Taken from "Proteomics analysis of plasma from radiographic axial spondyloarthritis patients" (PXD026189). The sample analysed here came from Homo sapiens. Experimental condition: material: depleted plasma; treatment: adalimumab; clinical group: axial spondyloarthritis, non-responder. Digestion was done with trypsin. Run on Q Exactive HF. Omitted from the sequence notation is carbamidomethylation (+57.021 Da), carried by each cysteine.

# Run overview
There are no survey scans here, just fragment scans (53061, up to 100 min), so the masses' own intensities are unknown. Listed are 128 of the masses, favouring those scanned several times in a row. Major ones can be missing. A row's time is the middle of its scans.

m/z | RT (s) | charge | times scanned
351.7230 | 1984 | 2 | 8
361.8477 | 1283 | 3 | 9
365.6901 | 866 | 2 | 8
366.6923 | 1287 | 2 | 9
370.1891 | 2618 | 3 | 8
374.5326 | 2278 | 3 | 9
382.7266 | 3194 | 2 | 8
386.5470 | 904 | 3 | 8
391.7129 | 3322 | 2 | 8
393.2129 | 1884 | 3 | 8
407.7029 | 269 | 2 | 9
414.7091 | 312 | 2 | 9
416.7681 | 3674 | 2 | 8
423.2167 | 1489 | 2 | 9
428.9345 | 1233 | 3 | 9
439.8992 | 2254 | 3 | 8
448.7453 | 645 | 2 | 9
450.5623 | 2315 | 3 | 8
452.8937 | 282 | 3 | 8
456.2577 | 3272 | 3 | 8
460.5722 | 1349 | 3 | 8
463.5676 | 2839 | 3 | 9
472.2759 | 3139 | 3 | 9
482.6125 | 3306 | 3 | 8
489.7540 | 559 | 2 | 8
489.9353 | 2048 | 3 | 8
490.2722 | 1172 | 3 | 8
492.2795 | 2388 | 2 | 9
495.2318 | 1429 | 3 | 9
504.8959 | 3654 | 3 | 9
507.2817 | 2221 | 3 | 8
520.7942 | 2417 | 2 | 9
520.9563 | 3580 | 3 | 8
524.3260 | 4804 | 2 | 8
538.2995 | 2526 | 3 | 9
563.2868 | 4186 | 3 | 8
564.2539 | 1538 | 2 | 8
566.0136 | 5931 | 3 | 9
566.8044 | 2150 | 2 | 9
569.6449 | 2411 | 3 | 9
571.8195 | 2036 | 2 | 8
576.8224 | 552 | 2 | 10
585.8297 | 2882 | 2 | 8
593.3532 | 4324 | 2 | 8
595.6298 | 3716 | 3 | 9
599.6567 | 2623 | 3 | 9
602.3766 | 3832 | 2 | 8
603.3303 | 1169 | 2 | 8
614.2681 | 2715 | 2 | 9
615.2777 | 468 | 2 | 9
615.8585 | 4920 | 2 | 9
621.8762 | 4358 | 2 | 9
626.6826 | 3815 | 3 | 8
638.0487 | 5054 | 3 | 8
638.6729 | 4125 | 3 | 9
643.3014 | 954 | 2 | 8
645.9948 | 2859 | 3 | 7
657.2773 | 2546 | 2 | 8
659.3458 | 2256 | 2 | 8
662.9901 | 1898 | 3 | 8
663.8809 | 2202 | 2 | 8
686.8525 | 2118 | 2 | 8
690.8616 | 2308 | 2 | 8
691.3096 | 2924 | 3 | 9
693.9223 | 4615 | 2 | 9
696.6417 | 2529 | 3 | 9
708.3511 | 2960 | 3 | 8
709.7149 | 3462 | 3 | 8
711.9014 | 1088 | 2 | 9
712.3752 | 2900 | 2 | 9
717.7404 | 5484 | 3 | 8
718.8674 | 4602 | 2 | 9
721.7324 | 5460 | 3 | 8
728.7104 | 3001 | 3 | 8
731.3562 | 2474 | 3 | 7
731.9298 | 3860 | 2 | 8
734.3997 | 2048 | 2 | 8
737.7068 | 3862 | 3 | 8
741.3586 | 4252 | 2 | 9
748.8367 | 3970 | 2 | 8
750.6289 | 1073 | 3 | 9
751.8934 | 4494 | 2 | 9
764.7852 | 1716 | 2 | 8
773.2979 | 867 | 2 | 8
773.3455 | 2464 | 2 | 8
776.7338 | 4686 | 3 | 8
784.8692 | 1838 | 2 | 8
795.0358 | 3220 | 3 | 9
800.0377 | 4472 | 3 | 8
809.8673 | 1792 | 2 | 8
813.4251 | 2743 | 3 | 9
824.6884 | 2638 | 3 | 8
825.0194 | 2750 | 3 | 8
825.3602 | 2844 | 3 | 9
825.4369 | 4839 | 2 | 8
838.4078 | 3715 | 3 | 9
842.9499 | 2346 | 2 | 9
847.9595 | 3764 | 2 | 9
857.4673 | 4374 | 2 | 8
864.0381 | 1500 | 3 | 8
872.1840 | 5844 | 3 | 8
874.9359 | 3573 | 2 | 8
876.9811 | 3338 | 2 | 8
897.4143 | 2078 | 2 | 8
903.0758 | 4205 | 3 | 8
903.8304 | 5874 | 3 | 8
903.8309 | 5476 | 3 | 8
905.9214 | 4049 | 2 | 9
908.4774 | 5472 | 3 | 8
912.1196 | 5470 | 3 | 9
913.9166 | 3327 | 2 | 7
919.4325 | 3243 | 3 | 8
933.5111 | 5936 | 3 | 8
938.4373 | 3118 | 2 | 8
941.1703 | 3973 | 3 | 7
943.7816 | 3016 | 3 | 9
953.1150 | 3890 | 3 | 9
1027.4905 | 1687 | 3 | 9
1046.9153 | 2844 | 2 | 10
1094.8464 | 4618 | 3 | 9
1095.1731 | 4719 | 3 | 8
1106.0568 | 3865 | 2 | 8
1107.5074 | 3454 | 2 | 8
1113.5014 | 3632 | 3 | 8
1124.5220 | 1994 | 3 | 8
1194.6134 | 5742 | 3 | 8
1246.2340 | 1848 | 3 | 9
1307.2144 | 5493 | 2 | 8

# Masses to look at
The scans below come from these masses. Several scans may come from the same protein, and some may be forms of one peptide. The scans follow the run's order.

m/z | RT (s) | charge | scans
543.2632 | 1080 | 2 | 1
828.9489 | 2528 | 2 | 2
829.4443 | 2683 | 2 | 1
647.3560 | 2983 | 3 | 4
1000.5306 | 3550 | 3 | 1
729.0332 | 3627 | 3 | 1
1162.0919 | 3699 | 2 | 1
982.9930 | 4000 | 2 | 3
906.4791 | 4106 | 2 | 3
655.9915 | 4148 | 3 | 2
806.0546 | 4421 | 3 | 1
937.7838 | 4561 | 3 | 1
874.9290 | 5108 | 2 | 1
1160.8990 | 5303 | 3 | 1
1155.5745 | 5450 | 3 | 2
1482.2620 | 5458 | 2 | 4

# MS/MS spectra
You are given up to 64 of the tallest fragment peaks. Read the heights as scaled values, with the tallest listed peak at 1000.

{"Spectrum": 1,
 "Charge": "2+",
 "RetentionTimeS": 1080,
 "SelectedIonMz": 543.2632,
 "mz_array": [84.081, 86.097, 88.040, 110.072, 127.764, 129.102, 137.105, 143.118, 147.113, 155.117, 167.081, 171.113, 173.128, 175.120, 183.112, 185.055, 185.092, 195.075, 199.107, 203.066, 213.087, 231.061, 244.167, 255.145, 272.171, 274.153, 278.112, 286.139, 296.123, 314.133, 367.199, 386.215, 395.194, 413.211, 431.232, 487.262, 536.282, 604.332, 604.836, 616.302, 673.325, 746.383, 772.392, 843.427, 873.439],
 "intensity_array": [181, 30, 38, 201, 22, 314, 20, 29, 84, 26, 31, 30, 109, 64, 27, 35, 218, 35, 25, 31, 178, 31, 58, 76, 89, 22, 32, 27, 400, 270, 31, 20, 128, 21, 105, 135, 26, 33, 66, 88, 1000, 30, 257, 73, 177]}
Identified fragments: 175.120 = y1 | 272.171 = y2 | 386.215 = y3 | 487.262 = y4 | 616.302 = y5 | 673.325 = y6 | 772.392 = y7 | 873.439 = y8 | 213.087 = b2 | 314.133 = b3 | 255.145 = y2-NH3 | 195.075 = b2-H2O | 296.123 = b3-H2O | 395.194 = b4-H2O | 88.040 = a1 | 185.092 = a2 | 286.139 = a3 | 171.113 = int. PT-CO | 199.107 = int. PT
Peptide: DPTVGETNPR (99%)
Protein: Inter-alpha-trypsin inhibitor heavy chain H4 (ITIH4, Q14624)

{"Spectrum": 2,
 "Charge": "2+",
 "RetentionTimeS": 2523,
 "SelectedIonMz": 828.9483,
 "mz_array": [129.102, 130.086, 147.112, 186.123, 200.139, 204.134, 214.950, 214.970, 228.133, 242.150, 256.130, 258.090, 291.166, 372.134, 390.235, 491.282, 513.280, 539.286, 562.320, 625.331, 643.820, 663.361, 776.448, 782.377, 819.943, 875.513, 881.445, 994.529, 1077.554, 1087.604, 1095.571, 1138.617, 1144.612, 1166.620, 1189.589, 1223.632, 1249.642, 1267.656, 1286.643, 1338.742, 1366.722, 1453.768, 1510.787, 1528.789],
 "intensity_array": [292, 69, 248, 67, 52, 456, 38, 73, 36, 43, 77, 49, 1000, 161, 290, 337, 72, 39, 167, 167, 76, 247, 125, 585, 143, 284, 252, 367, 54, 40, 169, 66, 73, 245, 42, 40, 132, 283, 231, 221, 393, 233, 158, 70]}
Identified fragments: 147.112 = y1 | 204.134 = y2 | 291.166 = y3 | 390.235 = y4 | 491.282 = y5 | 562.320 = y6 | 663.361 = y7 | 776.448 = y8 | 875.513 = y9 | 1087.604 = y11 | 1144.612 = y12 | 242.150 = b2 | 513.280 = b4 | 782.377 = b7 | 881.445 = b8 | 994.529 = b9 | 1095.571 = b10 | 1166.620 = b11 | 1267.656 = b12 | 1366.722 = b13 | 1453.768 = b14 | 1510.787 = b15 | 129.102 = y1-H2O | 130.086 = y1-NH3 | 186.123 = y2-H2O | 1077.554 = b10-H2O | 539.286 = b10-H2O(2+) | 1249.642 = b12-H2O | 625.331 = b12-H2O(2+) | 1138.617 = a11 | 1338.742 = a13 | 819.943 = parent-H2O(2+)
Peptide: LQDRGPDVLTATVSGK (99%)
Protein: Inter-alpha-trypsin inhibitor heavy chain H4 (ITIH4, Q14624)

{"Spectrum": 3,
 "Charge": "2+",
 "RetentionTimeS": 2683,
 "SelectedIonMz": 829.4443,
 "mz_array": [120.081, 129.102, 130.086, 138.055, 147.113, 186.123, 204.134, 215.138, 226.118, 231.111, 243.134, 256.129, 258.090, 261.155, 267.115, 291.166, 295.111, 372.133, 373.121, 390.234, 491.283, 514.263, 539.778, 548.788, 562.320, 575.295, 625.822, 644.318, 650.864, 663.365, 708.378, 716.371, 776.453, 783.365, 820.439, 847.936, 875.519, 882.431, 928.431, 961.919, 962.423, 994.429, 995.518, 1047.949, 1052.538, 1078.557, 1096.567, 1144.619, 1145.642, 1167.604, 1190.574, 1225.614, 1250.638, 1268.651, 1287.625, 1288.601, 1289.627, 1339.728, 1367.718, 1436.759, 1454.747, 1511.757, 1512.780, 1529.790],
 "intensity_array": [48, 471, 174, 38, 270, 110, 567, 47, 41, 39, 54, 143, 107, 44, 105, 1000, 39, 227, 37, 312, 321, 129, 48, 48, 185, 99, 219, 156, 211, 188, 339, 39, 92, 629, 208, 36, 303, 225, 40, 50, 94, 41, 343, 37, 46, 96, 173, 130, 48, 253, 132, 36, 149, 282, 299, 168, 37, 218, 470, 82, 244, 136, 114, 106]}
Relative to scan 2, this peptide measures about 0.99 Da heavier. Recurring here: that scan's y3, y4, y5, y6, y7, y8, y9 and y12. Shifted by that mass: scan 2's b2 to 243.134, b4 to 514.263, b7 to 783.365, b8 to 882.431, b9 to 995.518.
Identified fragments: 147.113 = y1 | 204.134 = y2 | 291.166 = y3 | 390.234 = y4 | 491.283 = y5 | 562.320 = y6 | 663.365 = y7 | 776.453 = y8 | 875.519 = y9 | 1144.619 = y12 | 650.864 = y13(2+) | 708.378 = y14(2+) | 243.134 = b2 | 514.263 = b4 | 783.365 = b7 | 882.431 = b8 | 995.518 = b9 | 1096.567 = b10 | 548.788 = b10(2+) | 1167.604 = b11 | 1268.651 = b12 | 1367.718 = b13 | 1454.747 = b14 | 1511.757 = b15 | 129.102 = y1-H2O | 130.086 = y1-NH3 | 186.123 = y2-H2O | 1078.557 = b10-H2O | 539.778 = b10-H2O(2+) | 575.295 = b11-H2O(2+) | 1250.638 = b12-H2O | 625.822 = b12-H2O(2+) | 215.138 = a2 | 1339.728 = a13 | 820.439 = parent-H2O(2+)
Peptide: LQ(+0.98)DRGPDVLTATVSGK (98%)
Protein: Inter-alpha-trypsin inhibitor heavy chain H4 (ITIH4, Q14624)

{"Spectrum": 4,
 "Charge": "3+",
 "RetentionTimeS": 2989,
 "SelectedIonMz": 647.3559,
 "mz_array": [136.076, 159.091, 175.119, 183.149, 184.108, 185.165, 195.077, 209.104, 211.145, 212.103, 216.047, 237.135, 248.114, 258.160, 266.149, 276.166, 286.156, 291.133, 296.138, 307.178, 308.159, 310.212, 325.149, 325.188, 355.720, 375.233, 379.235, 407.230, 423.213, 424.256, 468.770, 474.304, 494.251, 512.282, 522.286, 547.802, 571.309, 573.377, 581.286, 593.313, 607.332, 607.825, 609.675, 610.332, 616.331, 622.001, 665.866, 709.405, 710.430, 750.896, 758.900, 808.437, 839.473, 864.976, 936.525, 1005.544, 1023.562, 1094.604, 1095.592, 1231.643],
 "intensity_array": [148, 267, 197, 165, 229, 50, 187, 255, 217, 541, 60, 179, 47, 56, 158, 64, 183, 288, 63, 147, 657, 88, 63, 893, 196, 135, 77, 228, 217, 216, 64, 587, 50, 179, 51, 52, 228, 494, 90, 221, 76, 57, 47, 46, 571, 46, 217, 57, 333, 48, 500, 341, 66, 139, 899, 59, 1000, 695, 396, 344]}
Identified fragments: 175.119 = y1 | 276.166 = y2 | 375.233 = y3 | 474.304 = y4 | 573.377 = y5 | 710.430 = y6 | 355.720 = y6(2+) | 839.473 = y7 | 936.525 = y8 | 468.770 = y8(2+) | 1023.562 = y9 | 512.282 = y9(2+) | 1094.604 = y10 | 547.802 = y10(2+) | 1231.643 = y11 | 616.331 = y11(2+) | 665.866 = y12(2+) | 758.900 = y13(2+) | 808.437 = y14(2+) | 864.976 = y15(2+) | 212.103 = b2 | 325.188 = b3 | 424.256 = b4 | 610.332 = b5 | 709.405 = b6 | 258.160 = y2-H2O | 1005.544 = y9-H2O | 607.332 = y11-H2O(2+) | 607.825 = y11-NH3(2+) | 195.077 = b2-NH3 | 307.178 = b3-H2O | 308.159 = b3-NH3 | 407.230 = b4-NH3 | 593.313 = b5-NH3 | 494.251 = b9-NH3(2+) | 184.108 = a2 | 183.149 = int. PL-CO | 209.104 = int. HA | 211.145 = int. PL | 237.135 = int. VH | 286.156 = int. VW | 296.138 = int. HAS | 310.212 = int. PLV | 423.213 = int. WVH | 522.286 = int. VWVH | 159.091 = W immonium
Peptide: NPLVWVHASPEHVVVTR (99%)
Protein: Inter-alpha-trypsin inhibitor heavy chain H4 (ITIH4, Q14624)

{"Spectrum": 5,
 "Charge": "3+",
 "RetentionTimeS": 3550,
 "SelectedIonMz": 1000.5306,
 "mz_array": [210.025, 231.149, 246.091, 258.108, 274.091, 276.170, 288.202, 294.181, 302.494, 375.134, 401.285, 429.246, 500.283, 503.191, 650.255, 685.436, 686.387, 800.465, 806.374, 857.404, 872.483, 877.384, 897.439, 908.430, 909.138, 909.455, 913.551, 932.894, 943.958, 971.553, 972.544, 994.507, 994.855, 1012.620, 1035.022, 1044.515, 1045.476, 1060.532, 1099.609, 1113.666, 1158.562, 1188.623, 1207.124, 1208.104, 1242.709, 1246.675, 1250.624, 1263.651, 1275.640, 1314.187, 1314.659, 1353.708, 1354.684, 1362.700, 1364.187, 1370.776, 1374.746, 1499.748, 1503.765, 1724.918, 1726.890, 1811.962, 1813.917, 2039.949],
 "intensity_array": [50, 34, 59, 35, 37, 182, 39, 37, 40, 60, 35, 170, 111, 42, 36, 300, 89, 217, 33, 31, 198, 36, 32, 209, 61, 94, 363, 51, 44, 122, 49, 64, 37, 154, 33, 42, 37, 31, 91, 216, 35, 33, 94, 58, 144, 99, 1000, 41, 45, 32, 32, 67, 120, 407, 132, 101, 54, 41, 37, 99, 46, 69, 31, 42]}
Identified fragments: 288.202 = y2 | 401.285 = y3 | 685.436 = y6 | 800.465 = y7 | 913.551 = y8 | 1012.620 = y9 | 1113.666 = y10 | 1242.709 = y11 | 1370.776 = y12 | 1724.918 = y15 | 1811.962 = y16 | 1207.124 = y21(2+) | 1263.651 = y22(2+) | 1314.187 = y23(2+) | 1362.700 = y24(2+) | 276.170 = b2 | 294.181 = b5(2+) | 1060.532 = b9 | 1188.623 = b10 | 1275.640 = b11 | 943.958 = b16(2+) | 1353.708 = y24-H2O(2+) | 1354.684 = b12-H2O | 1035.022 = b18-H2O(2+) | 994.507 = parent-H2O(3+) | 994.855 = parent-NH3(3+) | 258.108 = int. Q(+0.98)Q
Peptide: FKPTLSQ(+0.98)Q(+0.98)QKSPEQQETVLDGNLIIR (35%); FKPTLSQ(+0.98)QQ(+0.98)KSPEQQETVLDGNLIIR (30%); FKPTLSQQ(+0.98)Q(+0.98)KSPEQQETVLDGNLIIR (30%)
Protein: Inter-alpha-trypsin inhibitor heavy chain H4 (ITIH4, Q14624)

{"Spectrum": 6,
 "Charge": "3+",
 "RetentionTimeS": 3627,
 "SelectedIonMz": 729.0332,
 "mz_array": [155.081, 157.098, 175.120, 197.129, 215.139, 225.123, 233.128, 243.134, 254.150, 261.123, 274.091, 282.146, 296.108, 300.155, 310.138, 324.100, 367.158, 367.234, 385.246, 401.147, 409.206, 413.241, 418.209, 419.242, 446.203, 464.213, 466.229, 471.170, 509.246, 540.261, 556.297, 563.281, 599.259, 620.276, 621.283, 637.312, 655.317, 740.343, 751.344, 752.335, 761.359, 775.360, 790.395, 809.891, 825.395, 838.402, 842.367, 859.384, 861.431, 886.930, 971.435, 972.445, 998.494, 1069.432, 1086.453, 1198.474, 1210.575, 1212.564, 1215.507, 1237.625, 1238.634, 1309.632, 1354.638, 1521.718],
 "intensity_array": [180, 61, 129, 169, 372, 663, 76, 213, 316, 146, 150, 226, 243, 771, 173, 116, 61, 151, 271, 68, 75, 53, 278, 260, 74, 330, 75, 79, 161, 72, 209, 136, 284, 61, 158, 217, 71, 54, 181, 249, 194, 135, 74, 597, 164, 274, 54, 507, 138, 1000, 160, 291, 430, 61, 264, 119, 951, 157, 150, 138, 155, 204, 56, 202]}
Identified fragments: 175.120 = y1 | 419.242 = y3 | 556.297 = y4 | 790.395 = y6 | 861.431 = y7 | 998.494 = y8 | 1210.575 = y10 | 1309.632 = y11 | 655.317 = y11(2+) | 1521.718 = y13 | 761.359 = y13(2+) | 809.891 = y14(2+) | 838.402 = y15(2+) | 886.930 = y16(2+) | 243.134 = b2 | 300.155 = b3 | 413.241 = b4 | 225.123 = b2-H2O | 282.146 = b3-H2O | 215.139 = a2 | 385.246 = a4 | 155.081 = int. PG | 197.129 = int. VP | 310.138 = int. PPD | 367.158 = int. GPPD | 409.206 = int. PPDV | 464.213 = int. PGPPD | 563.281 = int. PGPPDV | 621.283 = int. PPDVPD
Peptide: Q(+0.98)LGLPGPPDVPDHAAYHPFR (99%)
Protein: Inter-alpha-trypsin inhibitor heavy chain H4 (ITIH4, Q14624)

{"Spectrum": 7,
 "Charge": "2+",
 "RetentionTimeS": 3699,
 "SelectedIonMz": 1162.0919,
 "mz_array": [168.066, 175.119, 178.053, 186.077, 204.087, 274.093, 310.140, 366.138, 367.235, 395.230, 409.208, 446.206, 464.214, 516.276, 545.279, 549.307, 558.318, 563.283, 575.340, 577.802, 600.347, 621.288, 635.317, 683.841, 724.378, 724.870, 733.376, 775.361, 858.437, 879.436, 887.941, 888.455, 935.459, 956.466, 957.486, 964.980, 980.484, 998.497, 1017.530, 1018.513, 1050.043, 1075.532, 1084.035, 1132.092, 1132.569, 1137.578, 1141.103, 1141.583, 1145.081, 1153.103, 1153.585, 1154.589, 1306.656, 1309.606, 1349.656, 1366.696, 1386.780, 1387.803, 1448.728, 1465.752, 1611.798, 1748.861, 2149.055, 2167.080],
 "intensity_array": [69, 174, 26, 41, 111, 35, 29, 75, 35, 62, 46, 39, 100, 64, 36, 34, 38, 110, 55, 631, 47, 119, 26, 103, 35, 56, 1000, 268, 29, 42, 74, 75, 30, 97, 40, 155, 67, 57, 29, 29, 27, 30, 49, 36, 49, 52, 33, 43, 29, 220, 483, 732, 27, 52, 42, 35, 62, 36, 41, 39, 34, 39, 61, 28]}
Identified fragments: 175.119 = y1 | 575.340 = y4 | 1017.530 = y8 | 1154.589 = y9 | 635.317 = y10(2+) | 1366.696 = y11 | 683.841 = y11(2+) | 1465.752 = y12 | 733.376 = y12(2+) | 887.941 = y15(2+) | 964.980 = y17(2+) | 1050.043 = y19(2+) | 395.230 = b4 | 549.307 = b6 | 858.437 = b9 | 957.486 = b10 | 1306.656 = b13 | 1448.728 = b15 | 724.870 = b15(2+) | 1611.798 = b16 | 1748.861 = b17 | 2149.055 = b20 | 558.318 = y4-NH3 | 1137.578 = y9-NH3 | 1349.656 = y11-NH3 | 724.378 = y12-H2O(2+) | 879.436 = y15-NH3(2+) | 956.466 = y17-NH3(2+) | 367.235 = a4 | 1153.103 = parent-H2O(2+) | 1153.585 = parent-NH3(2+) | 310.140 = int. PPD | 409.208 = int. PPDV | 464.214 = int. PGPPD | 563.283 = int. PGPPDV | 621.288 = int. PPDVPD
Peptide: (-17.03)-QLGLPGPPDVPDHAAYHPFRR (99%)
Protein: Inter-alpha-trypsin inhibitor heavy chain H4 (ITIH4, Q14624)

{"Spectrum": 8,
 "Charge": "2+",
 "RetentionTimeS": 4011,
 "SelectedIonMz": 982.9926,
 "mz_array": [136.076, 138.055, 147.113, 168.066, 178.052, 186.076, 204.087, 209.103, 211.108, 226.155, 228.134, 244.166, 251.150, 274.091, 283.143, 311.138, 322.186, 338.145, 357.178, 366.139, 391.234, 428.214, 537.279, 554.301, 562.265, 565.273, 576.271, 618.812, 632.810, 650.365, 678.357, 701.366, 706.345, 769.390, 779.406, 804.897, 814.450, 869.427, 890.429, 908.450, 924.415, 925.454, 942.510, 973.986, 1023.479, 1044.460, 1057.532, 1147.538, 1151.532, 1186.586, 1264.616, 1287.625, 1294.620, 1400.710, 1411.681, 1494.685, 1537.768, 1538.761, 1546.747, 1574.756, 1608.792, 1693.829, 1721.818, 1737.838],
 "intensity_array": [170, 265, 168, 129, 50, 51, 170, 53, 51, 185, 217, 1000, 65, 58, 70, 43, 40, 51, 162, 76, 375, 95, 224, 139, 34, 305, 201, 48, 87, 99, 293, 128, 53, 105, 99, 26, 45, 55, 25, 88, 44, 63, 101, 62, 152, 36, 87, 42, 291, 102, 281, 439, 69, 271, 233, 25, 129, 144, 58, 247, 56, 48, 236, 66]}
Identified fragments: 147.113 = y1 | 244.166 = y2 | 391.234 = y3 | 554.301 = y4 | 701.366 = y5 | 814.450 = y6 | 942.510 = y7 | 1057.532 = y8 | 1186.586 = y9 | 1287.625 = y10 | 1400.710 = y11 | 1537.768 = y12 | 769.390 = y12(2+) | 1608.792 = y13 | 1737.838 = y14 | 869.427 = y14(2+) | 228.134 = b2 | 357.178 = b3 | 428.214 = b4 | 565.273 = b5 | 678.357 = b6 | 779.406 = b7 | 908.450 = b8 | 1023.479 = b9 | 1151.532 = b10 | 576.271 = b10(2+) | 1264.616 = b11 | 632.810 = b11(2+) | 1411.681 = b12 | 706.345 = b12(2+) | 1574.756 = b13 | 1721.818 = b14 | 226.155 = y2-H2O | 211.108 = b2-NH3 | 890.429 = b8-H2O | 537.279 = a5 | 650.365 = a6 | 1546.747 = a13 | 1693.829 = a14 | 973.986 = parent-H2O(2+) | 209.103 = int. AH | 251.150 = int. HL | 283.143 = int. FY-CO | 311.138 = int. FY | 322.186 = int. AHL | 338.145 = int. EAH | 136.076 = Y immonium | 1538.761 = y12+i
Peptide: VQEAHLTEDQIFYFPK (99%)
Protein: Complement component C8 gamma chain (C8G, P07360)

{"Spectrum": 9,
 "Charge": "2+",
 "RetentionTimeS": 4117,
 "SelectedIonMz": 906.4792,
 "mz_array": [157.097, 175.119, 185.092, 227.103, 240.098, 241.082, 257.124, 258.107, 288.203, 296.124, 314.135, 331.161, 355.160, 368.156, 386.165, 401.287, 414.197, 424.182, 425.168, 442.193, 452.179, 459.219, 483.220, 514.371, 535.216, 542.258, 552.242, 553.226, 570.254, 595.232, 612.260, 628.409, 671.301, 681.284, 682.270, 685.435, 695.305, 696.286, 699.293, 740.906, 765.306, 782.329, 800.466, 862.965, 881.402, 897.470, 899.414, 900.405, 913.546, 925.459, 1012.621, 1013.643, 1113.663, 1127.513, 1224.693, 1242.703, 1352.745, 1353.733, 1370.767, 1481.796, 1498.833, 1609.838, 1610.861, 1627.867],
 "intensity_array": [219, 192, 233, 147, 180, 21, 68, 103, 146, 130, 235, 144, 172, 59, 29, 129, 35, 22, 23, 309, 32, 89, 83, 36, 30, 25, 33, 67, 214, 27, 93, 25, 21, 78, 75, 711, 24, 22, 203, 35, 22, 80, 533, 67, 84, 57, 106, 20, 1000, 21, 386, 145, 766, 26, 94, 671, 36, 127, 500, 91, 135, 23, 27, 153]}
Identified fragments: 175.119 = y1 | 288.203 = y2 | 401.287 = y3 | 514.371 = y4 | 628.409 = y5 | 685.435 = y6 | 800.466 = y7 | 913.546 = y8 | 1012.621 = y9 | 1113.663 = y10 | 1242.703 = y11 | 1370.767 = y12 | 1498.833 = y13 | 1627.867 = y14 | 862.965 = y15(2+) | 185.092 = b2 | 314.135 = b3 | 442.193 = b4 | 570.254 = b5 | 699.293 = b6 | 899.414 = b8 | 1127.513 = b10 | 1224.693 = y11-H2O | 1352.745 = y12-H2O | 1353.733 = y12-NH3 | 1481.796 = y13-NH3 | 740.906 = y13-H2O(2+) | 1609.838 = y14-H2O | 296.124 = b3-H2O | 424.182 = b4-H2O | 425.168 = b4-NH3 | 552.242 = b5-H2O | 553.226 = b5-NH3 | 681.284 = b6-H2O | 682.270 = b6-NH3 | 782.329 = b7-H2O | 881.402 = b8-H2O | 157.097 = a2 | 414.197 = a4 | 542.258 = a5 | 671.301 = a6 | 897.470 = parent-H2O(2+) | 227.103 = int. PE | 240.098 = int. EQ-H2O | 257.124 = int. QQ | 258.107 = int. EQ | 355.160 = int. PEQ | 368.156 = int. EQQ-H2O | 386.165 = int. EQQ | 483.220 = int. PEQQ | 612.260 = int. PEQQE
Peptide: SPEQQETVLDGNLIIR (99%)
Protein: Inter-alpha-trypsin inhibitor heavy chain H4 (ITIH4, Q14624)

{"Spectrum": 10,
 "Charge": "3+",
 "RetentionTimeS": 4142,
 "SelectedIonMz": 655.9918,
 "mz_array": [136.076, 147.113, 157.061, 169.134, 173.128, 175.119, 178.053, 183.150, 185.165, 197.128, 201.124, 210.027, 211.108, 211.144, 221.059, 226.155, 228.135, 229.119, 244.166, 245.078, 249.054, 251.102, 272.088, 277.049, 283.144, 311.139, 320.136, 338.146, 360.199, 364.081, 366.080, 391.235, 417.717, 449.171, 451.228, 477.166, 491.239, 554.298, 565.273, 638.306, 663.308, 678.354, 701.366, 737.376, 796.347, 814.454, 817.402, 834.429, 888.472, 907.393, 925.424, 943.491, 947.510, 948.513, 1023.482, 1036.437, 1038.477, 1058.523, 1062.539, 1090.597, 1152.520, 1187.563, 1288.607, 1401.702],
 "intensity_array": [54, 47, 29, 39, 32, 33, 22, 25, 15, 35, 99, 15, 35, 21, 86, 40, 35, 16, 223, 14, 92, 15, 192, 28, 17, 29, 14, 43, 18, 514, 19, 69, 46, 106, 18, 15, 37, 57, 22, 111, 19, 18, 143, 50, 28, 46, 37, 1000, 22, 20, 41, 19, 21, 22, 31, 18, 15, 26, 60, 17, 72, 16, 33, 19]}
Compared with scan 8, this peptide measures about 0.98 Da heavier. The peaks in common include that scan's b6, b9, y1, y2, y3, y4, y5 and y6. Moved by the same mass: scan 8's b10 to 1152.520, y7 to 943.491, y8 to 1058.523, y9 to 1187.563, y10 to 1288.607.
Identified fragments: 147.113 = y1 | 244.166 = y2 | 391.235 = y3 | 554.298 = y4 | 701.366 = y5 | 814.454 = y6 | 943.491 = y7 | 1058.523 = y8 | 1187.563 = y9 | 1288.607 = y10 | 1401.702 = y11 | 228.135 = b2 | 565.273 = b5 | 283.144 = b5(2+) | 678.354 = b6 | 1023.482 = b9 | 1152.520 = b10 | 226.155 = y2-H2O | 211.108 = b2-NH3 | 320.136 = int. EAH-H2O | 338.146 = int. EAH | 451.228 = int. EAHL | 136.076 = Y immonium
Peptide: VQEAHLTEDQ(+0.98)IFYFPK (99%)
Protein: Complement component C8 gamma chain (C8G, P07360)

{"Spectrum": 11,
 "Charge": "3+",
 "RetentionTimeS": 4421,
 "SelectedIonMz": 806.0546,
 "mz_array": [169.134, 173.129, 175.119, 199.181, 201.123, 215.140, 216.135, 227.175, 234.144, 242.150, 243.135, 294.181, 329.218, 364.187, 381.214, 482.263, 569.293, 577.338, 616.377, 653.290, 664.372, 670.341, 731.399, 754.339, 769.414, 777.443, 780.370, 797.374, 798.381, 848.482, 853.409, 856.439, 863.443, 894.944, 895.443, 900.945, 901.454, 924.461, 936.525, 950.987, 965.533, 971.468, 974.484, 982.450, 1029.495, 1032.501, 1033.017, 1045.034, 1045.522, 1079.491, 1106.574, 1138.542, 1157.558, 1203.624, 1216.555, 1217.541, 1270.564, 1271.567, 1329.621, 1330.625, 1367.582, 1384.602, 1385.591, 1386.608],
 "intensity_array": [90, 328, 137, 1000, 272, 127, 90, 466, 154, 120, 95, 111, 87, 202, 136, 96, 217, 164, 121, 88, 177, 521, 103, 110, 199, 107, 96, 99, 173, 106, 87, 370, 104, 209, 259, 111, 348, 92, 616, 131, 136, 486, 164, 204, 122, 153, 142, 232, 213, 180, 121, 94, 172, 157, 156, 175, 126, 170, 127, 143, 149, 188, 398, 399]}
Identified fragments: 175.119 = y1 | 653.290 = y5 | 754.339 = y6 | 853.409 = y7 | 982.450 = y8 | 1138.542 = y10
Peptide: QGPVNLLSDPEQGVEVTGQ(+0.98)YER (80%); something else (20%)
Protein: Inter-alpha-trypsin inhibitor heavy chain H4 (ITIH4, Q14624), if the peptide is right

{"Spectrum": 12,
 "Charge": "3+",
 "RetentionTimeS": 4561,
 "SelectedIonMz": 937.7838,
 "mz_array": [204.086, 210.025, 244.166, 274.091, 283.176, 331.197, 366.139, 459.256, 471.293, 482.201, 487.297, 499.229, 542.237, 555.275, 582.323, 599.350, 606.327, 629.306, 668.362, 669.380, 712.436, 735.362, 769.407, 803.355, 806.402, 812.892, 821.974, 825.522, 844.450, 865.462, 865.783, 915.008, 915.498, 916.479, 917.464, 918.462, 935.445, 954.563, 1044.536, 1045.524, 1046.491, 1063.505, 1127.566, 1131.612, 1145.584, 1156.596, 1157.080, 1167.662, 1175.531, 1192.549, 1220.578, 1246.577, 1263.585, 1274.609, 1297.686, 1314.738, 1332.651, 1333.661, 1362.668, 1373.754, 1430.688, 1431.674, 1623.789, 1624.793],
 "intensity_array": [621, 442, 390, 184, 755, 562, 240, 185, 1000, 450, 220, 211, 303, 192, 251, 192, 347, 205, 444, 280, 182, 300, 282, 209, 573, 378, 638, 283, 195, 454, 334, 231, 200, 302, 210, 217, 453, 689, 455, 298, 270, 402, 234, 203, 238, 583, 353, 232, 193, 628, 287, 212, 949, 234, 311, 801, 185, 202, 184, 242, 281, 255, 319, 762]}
Identified fragments: 244.166 = y2 | 331.197 = y3 | 459.256 = y4 | 606.327 = y5 | 735.362 = y6 | 806.402 = y7 | 935.445 = y8 | 1063.505 = y9 | 1192.549 = y10 | 1263.585 = y11 | 1362.668 = y12 | 555.275 = b5 | 668.362 = b6 | 769.407 = b7 | 916.479 = b8 | 1044.536 = b9 | 1145.584 = b10 | 1175.531 = y10-NH3 | 1127.566 = b10-H2O | 1430.688 = b13-H2O | 1431.674 = b13-NH3
Peptide: LPTQ(+0.98)NITFQTESSVAEQEAEFQSPK via the M+1 peak (90%)
Protein: Inter-alpha-trypsin inhibitor heavy chain H4 (ITIH4, Q14624)

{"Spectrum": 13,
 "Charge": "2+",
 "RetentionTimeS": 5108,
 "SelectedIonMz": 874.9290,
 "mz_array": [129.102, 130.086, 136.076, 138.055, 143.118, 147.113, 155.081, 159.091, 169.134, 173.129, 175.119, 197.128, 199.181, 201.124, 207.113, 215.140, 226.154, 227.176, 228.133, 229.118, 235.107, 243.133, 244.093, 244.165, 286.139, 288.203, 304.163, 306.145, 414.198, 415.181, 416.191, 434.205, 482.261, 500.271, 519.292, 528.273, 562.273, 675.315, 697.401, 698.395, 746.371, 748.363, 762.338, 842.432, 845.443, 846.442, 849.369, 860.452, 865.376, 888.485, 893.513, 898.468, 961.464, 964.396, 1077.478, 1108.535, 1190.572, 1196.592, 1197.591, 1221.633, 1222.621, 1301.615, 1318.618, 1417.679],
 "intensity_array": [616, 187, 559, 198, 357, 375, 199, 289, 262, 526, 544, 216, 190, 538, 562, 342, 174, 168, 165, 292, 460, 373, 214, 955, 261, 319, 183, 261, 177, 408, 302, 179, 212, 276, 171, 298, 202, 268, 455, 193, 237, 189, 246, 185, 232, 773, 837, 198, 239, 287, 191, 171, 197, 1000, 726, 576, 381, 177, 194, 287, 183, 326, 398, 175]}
Identified fragments: 175.119 = y1 | 304.163 = y2 | 675.315 = y5 | 762.338 = y6 | 849.369 = y7 | 964.396 = y8 | 1077.478 = y9 | 1190.572 = y10 | 1318.618 = y11 | 1417.679 = y12 | 416.191 = y7-H2O(2+) | 1301.615 = y11-NH3 | 197.128 = b2-CH4SO
Peptide: LM(+15.99)AVQLLDSSNQEER (99%)
Protein: Inter-alpha-trypsin inhibitor heavy chain H4 (ITIH4, Q14624)

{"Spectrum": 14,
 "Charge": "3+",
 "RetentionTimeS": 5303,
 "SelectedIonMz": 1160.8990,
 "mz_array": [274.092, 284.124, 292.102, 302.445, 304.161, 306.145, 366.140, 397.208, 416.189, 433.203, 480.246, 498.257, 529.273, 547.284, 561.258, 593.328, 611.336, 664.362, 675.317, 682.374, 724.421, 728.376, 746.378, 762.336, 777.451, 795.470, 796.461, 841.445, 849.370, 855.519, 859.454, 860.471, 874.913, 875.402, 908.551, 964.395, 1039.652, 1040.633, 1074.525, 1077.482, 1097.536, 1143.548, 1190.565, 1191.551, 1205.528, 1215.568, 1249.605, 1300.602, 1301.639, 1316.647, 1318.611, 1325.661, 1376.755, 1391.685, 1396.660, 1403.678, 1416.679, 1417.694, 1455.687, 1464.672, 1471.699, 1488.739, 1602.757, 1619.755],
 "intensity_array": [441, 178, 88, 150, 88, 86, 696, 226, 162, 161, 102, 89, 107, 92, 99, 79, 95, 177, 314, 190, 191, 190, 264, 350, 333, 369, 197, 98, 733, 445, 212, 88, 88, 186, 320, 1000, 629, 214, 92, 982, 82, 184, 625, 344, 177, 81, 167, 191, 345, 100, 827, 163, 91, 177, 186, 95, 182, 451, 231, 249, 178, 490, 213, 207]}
Relative to scan 13, this peptide measures about 1731.83 Da heavier. Recurring here: scan 13's y5, y6, y7, y8, y9, y10, y11 and y12.
Identified fragments: 304.161 = y2 | 433.203 = y3 | 561.258 = y4 | 675.317 = y5 | 762.336 = y6 | 849.370 = y7 | 964.395 = y8 | 1077.482 = y9 | 1190.565 = y10 | 1318.611 = y11 | 1417.694 = y12 | 1488.739 = y13 | 1619.755 = y14 | 1403.678 = y26(2+) | 306.145 = b3 | 547.284 = b6 | 746.378 = b8 | 859.454 = b9 | 1300.602 = y11-H2O | 1471.699 = y13-NH3 | 1602.757 = y14-NH3 | 416.189 = b5-H2O | 529.273 = b6-H2O | 728.376 = b8-H2O | 841.445 = b9-H2O
Peptide: SFAAGIQALGGTNINDAM(+15.99)LMAVQLLDSSNQEER (95%)
Protein: Inter-alpha-trypsin inhibitor heavy chain H4 (ITIH4, Q14624)

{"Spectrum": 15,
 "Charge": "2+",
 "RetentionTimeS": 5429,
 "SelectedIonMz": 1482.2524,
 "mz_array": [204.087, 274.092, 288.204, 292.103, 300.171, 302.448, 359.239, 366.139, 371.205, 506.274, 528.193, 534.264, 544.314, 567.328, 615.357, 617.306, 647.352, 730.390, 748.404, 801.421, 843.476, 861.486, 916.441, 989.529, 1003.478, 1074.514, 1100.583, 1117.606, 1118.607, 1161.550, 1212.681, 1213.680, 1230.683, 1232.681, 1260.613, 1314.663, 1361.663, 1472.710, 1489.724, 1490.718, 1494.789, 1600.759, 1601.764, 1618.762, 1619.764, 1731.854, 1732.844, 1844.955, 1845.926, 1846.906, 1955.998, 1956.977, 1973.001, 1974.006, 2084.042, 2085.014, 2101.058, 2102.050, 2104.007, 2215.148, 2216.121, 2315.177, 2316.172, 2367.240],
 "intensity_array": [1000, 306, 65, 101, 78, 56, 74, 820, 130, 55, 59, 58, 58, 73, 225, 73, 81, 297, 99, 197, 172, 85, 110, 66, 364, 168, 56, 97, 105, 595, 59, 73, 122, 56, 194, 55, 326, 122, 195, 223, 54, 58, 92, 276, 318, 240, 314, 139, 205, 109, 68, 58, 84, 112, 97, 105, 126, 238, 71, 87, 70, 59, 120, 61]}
Identified fragments: 288.204 = y2 | 359.239 = y3 | 615.357 = y5 | 730.390 = y6 | 801.421 = y7 | 916.441 = y8 | 1003.478 = y9 | 1074.514 = y10 | 1161.550 = y11 | 1260.613 = y12 | 1361.663 = y13 | 1490.718 = y14 | 1619.764 = y15 | 1732.844 = y16 | 1845.926 = y17 | 1974.006 = y18 | 2102.050 = y19 | 2215.148 = y20 | 2316.172 = y21 | 300.171 = b2 | 371.205 = b3 | 534.264 = b4 | 647.352 = b5 | 748.404 = b6 | 861.486 = b7 | 989.529 = b8 | 1117.606 = b9 | 1230.683 = b10 | 1472.710 = y14-H2O | 1601.764 = y15-H2O | 1955.998 = y18-H2O | 1956.977 = y18-NH3 | 2084.042 = y19-H2O | 2085.014 = y19-NH3 | 843.476 = b7-H2O | 1100.583 = b9-NH3 | 1212.681 = b10-H2O | 1213.680 = b10-NH3 | 2216.121 = b20-NH3 | 506.274 = a4 | 1118.607 = b9+i
Peptide: LWAYLTIQQLLEQ(+0.98)TVSASDADQQALR via the M+1 peak (90%)
Protein: Inter-alpha-trypsin inhibitor heavy chain H4 (ITIH4, Q14624)

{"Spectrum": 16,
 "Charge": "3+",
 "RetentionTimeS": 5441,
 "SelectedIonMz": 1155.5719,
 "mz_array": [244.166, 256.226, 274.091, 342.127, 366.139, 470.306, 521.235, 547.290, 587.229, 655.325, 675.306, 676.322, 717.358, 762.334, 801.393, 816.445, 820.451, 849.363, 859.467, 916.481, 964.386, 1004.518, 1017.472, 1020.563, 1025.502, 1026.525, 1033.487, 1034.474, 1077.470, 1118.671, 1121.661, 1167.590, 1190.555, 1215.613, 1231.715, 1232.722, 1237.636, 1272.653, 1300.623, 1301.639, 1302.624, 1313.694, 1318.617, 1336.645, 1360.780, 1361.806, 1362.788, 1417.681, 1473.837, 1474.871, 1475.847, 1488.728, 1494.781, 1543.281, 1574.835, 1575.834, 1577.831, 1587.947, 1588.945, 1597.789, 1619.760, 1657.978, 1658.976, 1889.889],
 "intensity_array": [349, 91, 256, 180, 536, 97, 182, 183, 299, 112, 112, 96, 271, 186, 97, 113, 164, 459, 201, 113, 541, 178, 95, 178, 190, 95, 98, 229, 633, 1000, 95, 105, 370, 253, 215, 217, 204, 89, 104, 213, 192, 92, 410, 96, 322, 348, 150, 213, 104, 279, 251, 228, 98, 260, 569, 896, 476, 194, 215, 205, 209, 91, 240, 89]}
Relative to scan 14, the neutral mass is about 15.98 Da lighter. Recurring here: that scan's y7, y8, y9, y10, y11, y12, y13 and y14.
Identified fragments: 675.306 = y5 | 762.334 = y6 | 849.363 = y7 | 964.386 = y8 | 1077.470 = y9 | 1190.555 = y10 | 1318.617 = y11 | 1417.681 = y12 | 1488.728 = y13 | 1619.760 = y14 | 1025.502 = y18(2+) | 547.290 = b6 | 859.467 = b9 | 916.481 = b10 | 1300.623 = y11-H2O | 801.393 = y14-H2O(2+)
Peptide: SFAAGIQALGGTNINDAMLMAVQLLDSSNQEER (90%)
Protein: Inter-alpha-trypsin inhibitor heavy chain H4 (ITIH4, Q14624)

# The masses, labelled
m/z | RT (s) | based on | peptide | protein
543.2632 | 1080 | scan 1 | DPTVGETNPR | ITIH4
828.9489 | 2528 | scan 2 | LQDRGPDVLTATVSGK | ITIH4
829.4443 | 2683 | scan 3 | LQ(+0.98)DRGPDVLTATVSGK | ITIH4
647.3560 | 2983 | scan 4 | NPLVWVHASPEHVVVTR | ITIH4
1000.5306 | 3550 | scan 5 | FKPTLSQ(+0.98)Q(+0.98)QKSPEQQETVLDGNLIIR (site uncertain) | ITIH4
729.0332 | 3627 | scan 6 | Q(+0.98)LGLPGPPDVPDHAAYHPFR | ITIH4
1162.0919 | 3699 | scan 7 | (-17.03)-QLGLPGPPDVPDHAAYHPFRR | ITIH4
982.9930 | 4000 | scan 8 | VQEAHLTEDQIFYFPK | C8G
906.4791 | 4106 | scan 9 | SPEQQETVLDGNLIIR | ITIH4
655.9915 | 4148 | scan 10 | VQEAHLTEDQ(+0.98)IFYFPK | C8G
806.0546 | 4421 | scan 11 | QGPVNLLSDPEQGVEVTGQ(+0.98)YER (uncertain) | ITIH4, if the peptide is right
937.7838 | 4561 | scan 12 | LPTQ(+0.98)NITFQTESSVAEQEAEFQSPK via the M+1 peak | ITIH4
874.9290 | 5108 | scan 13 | LM(+15.99)AVQLLDSSNQEER | ITIH4
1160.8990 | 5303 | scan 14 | SFAAGIQALGGTNINDAM(+15.99)LMAVQLLDSSNQEER | ITIH4
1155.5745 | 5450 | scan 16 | SFAAGIQALGGTNINDAMLMAVQLLDSSNQEER | ITIH4
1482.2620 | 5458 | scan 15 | LWAYLTIQQLLEQ(+0.98)TVSASDADQQALR via the M+1 peak | ITIH4

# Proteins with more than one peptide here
- Scans 1, 2, 3, 4, 5, 6, 7, 9, 12, 13, 14, 15 and 16: 11 peptides of Inter-alpha-trypsin inhibitor heavy chain H4 (ITIH4, Q14624). These scans cover residues 215-240, 339-371, 387-396, 497-537, 547-572, 669-689 and 789-805 of its 930 residues. Scan 11 may belong here too.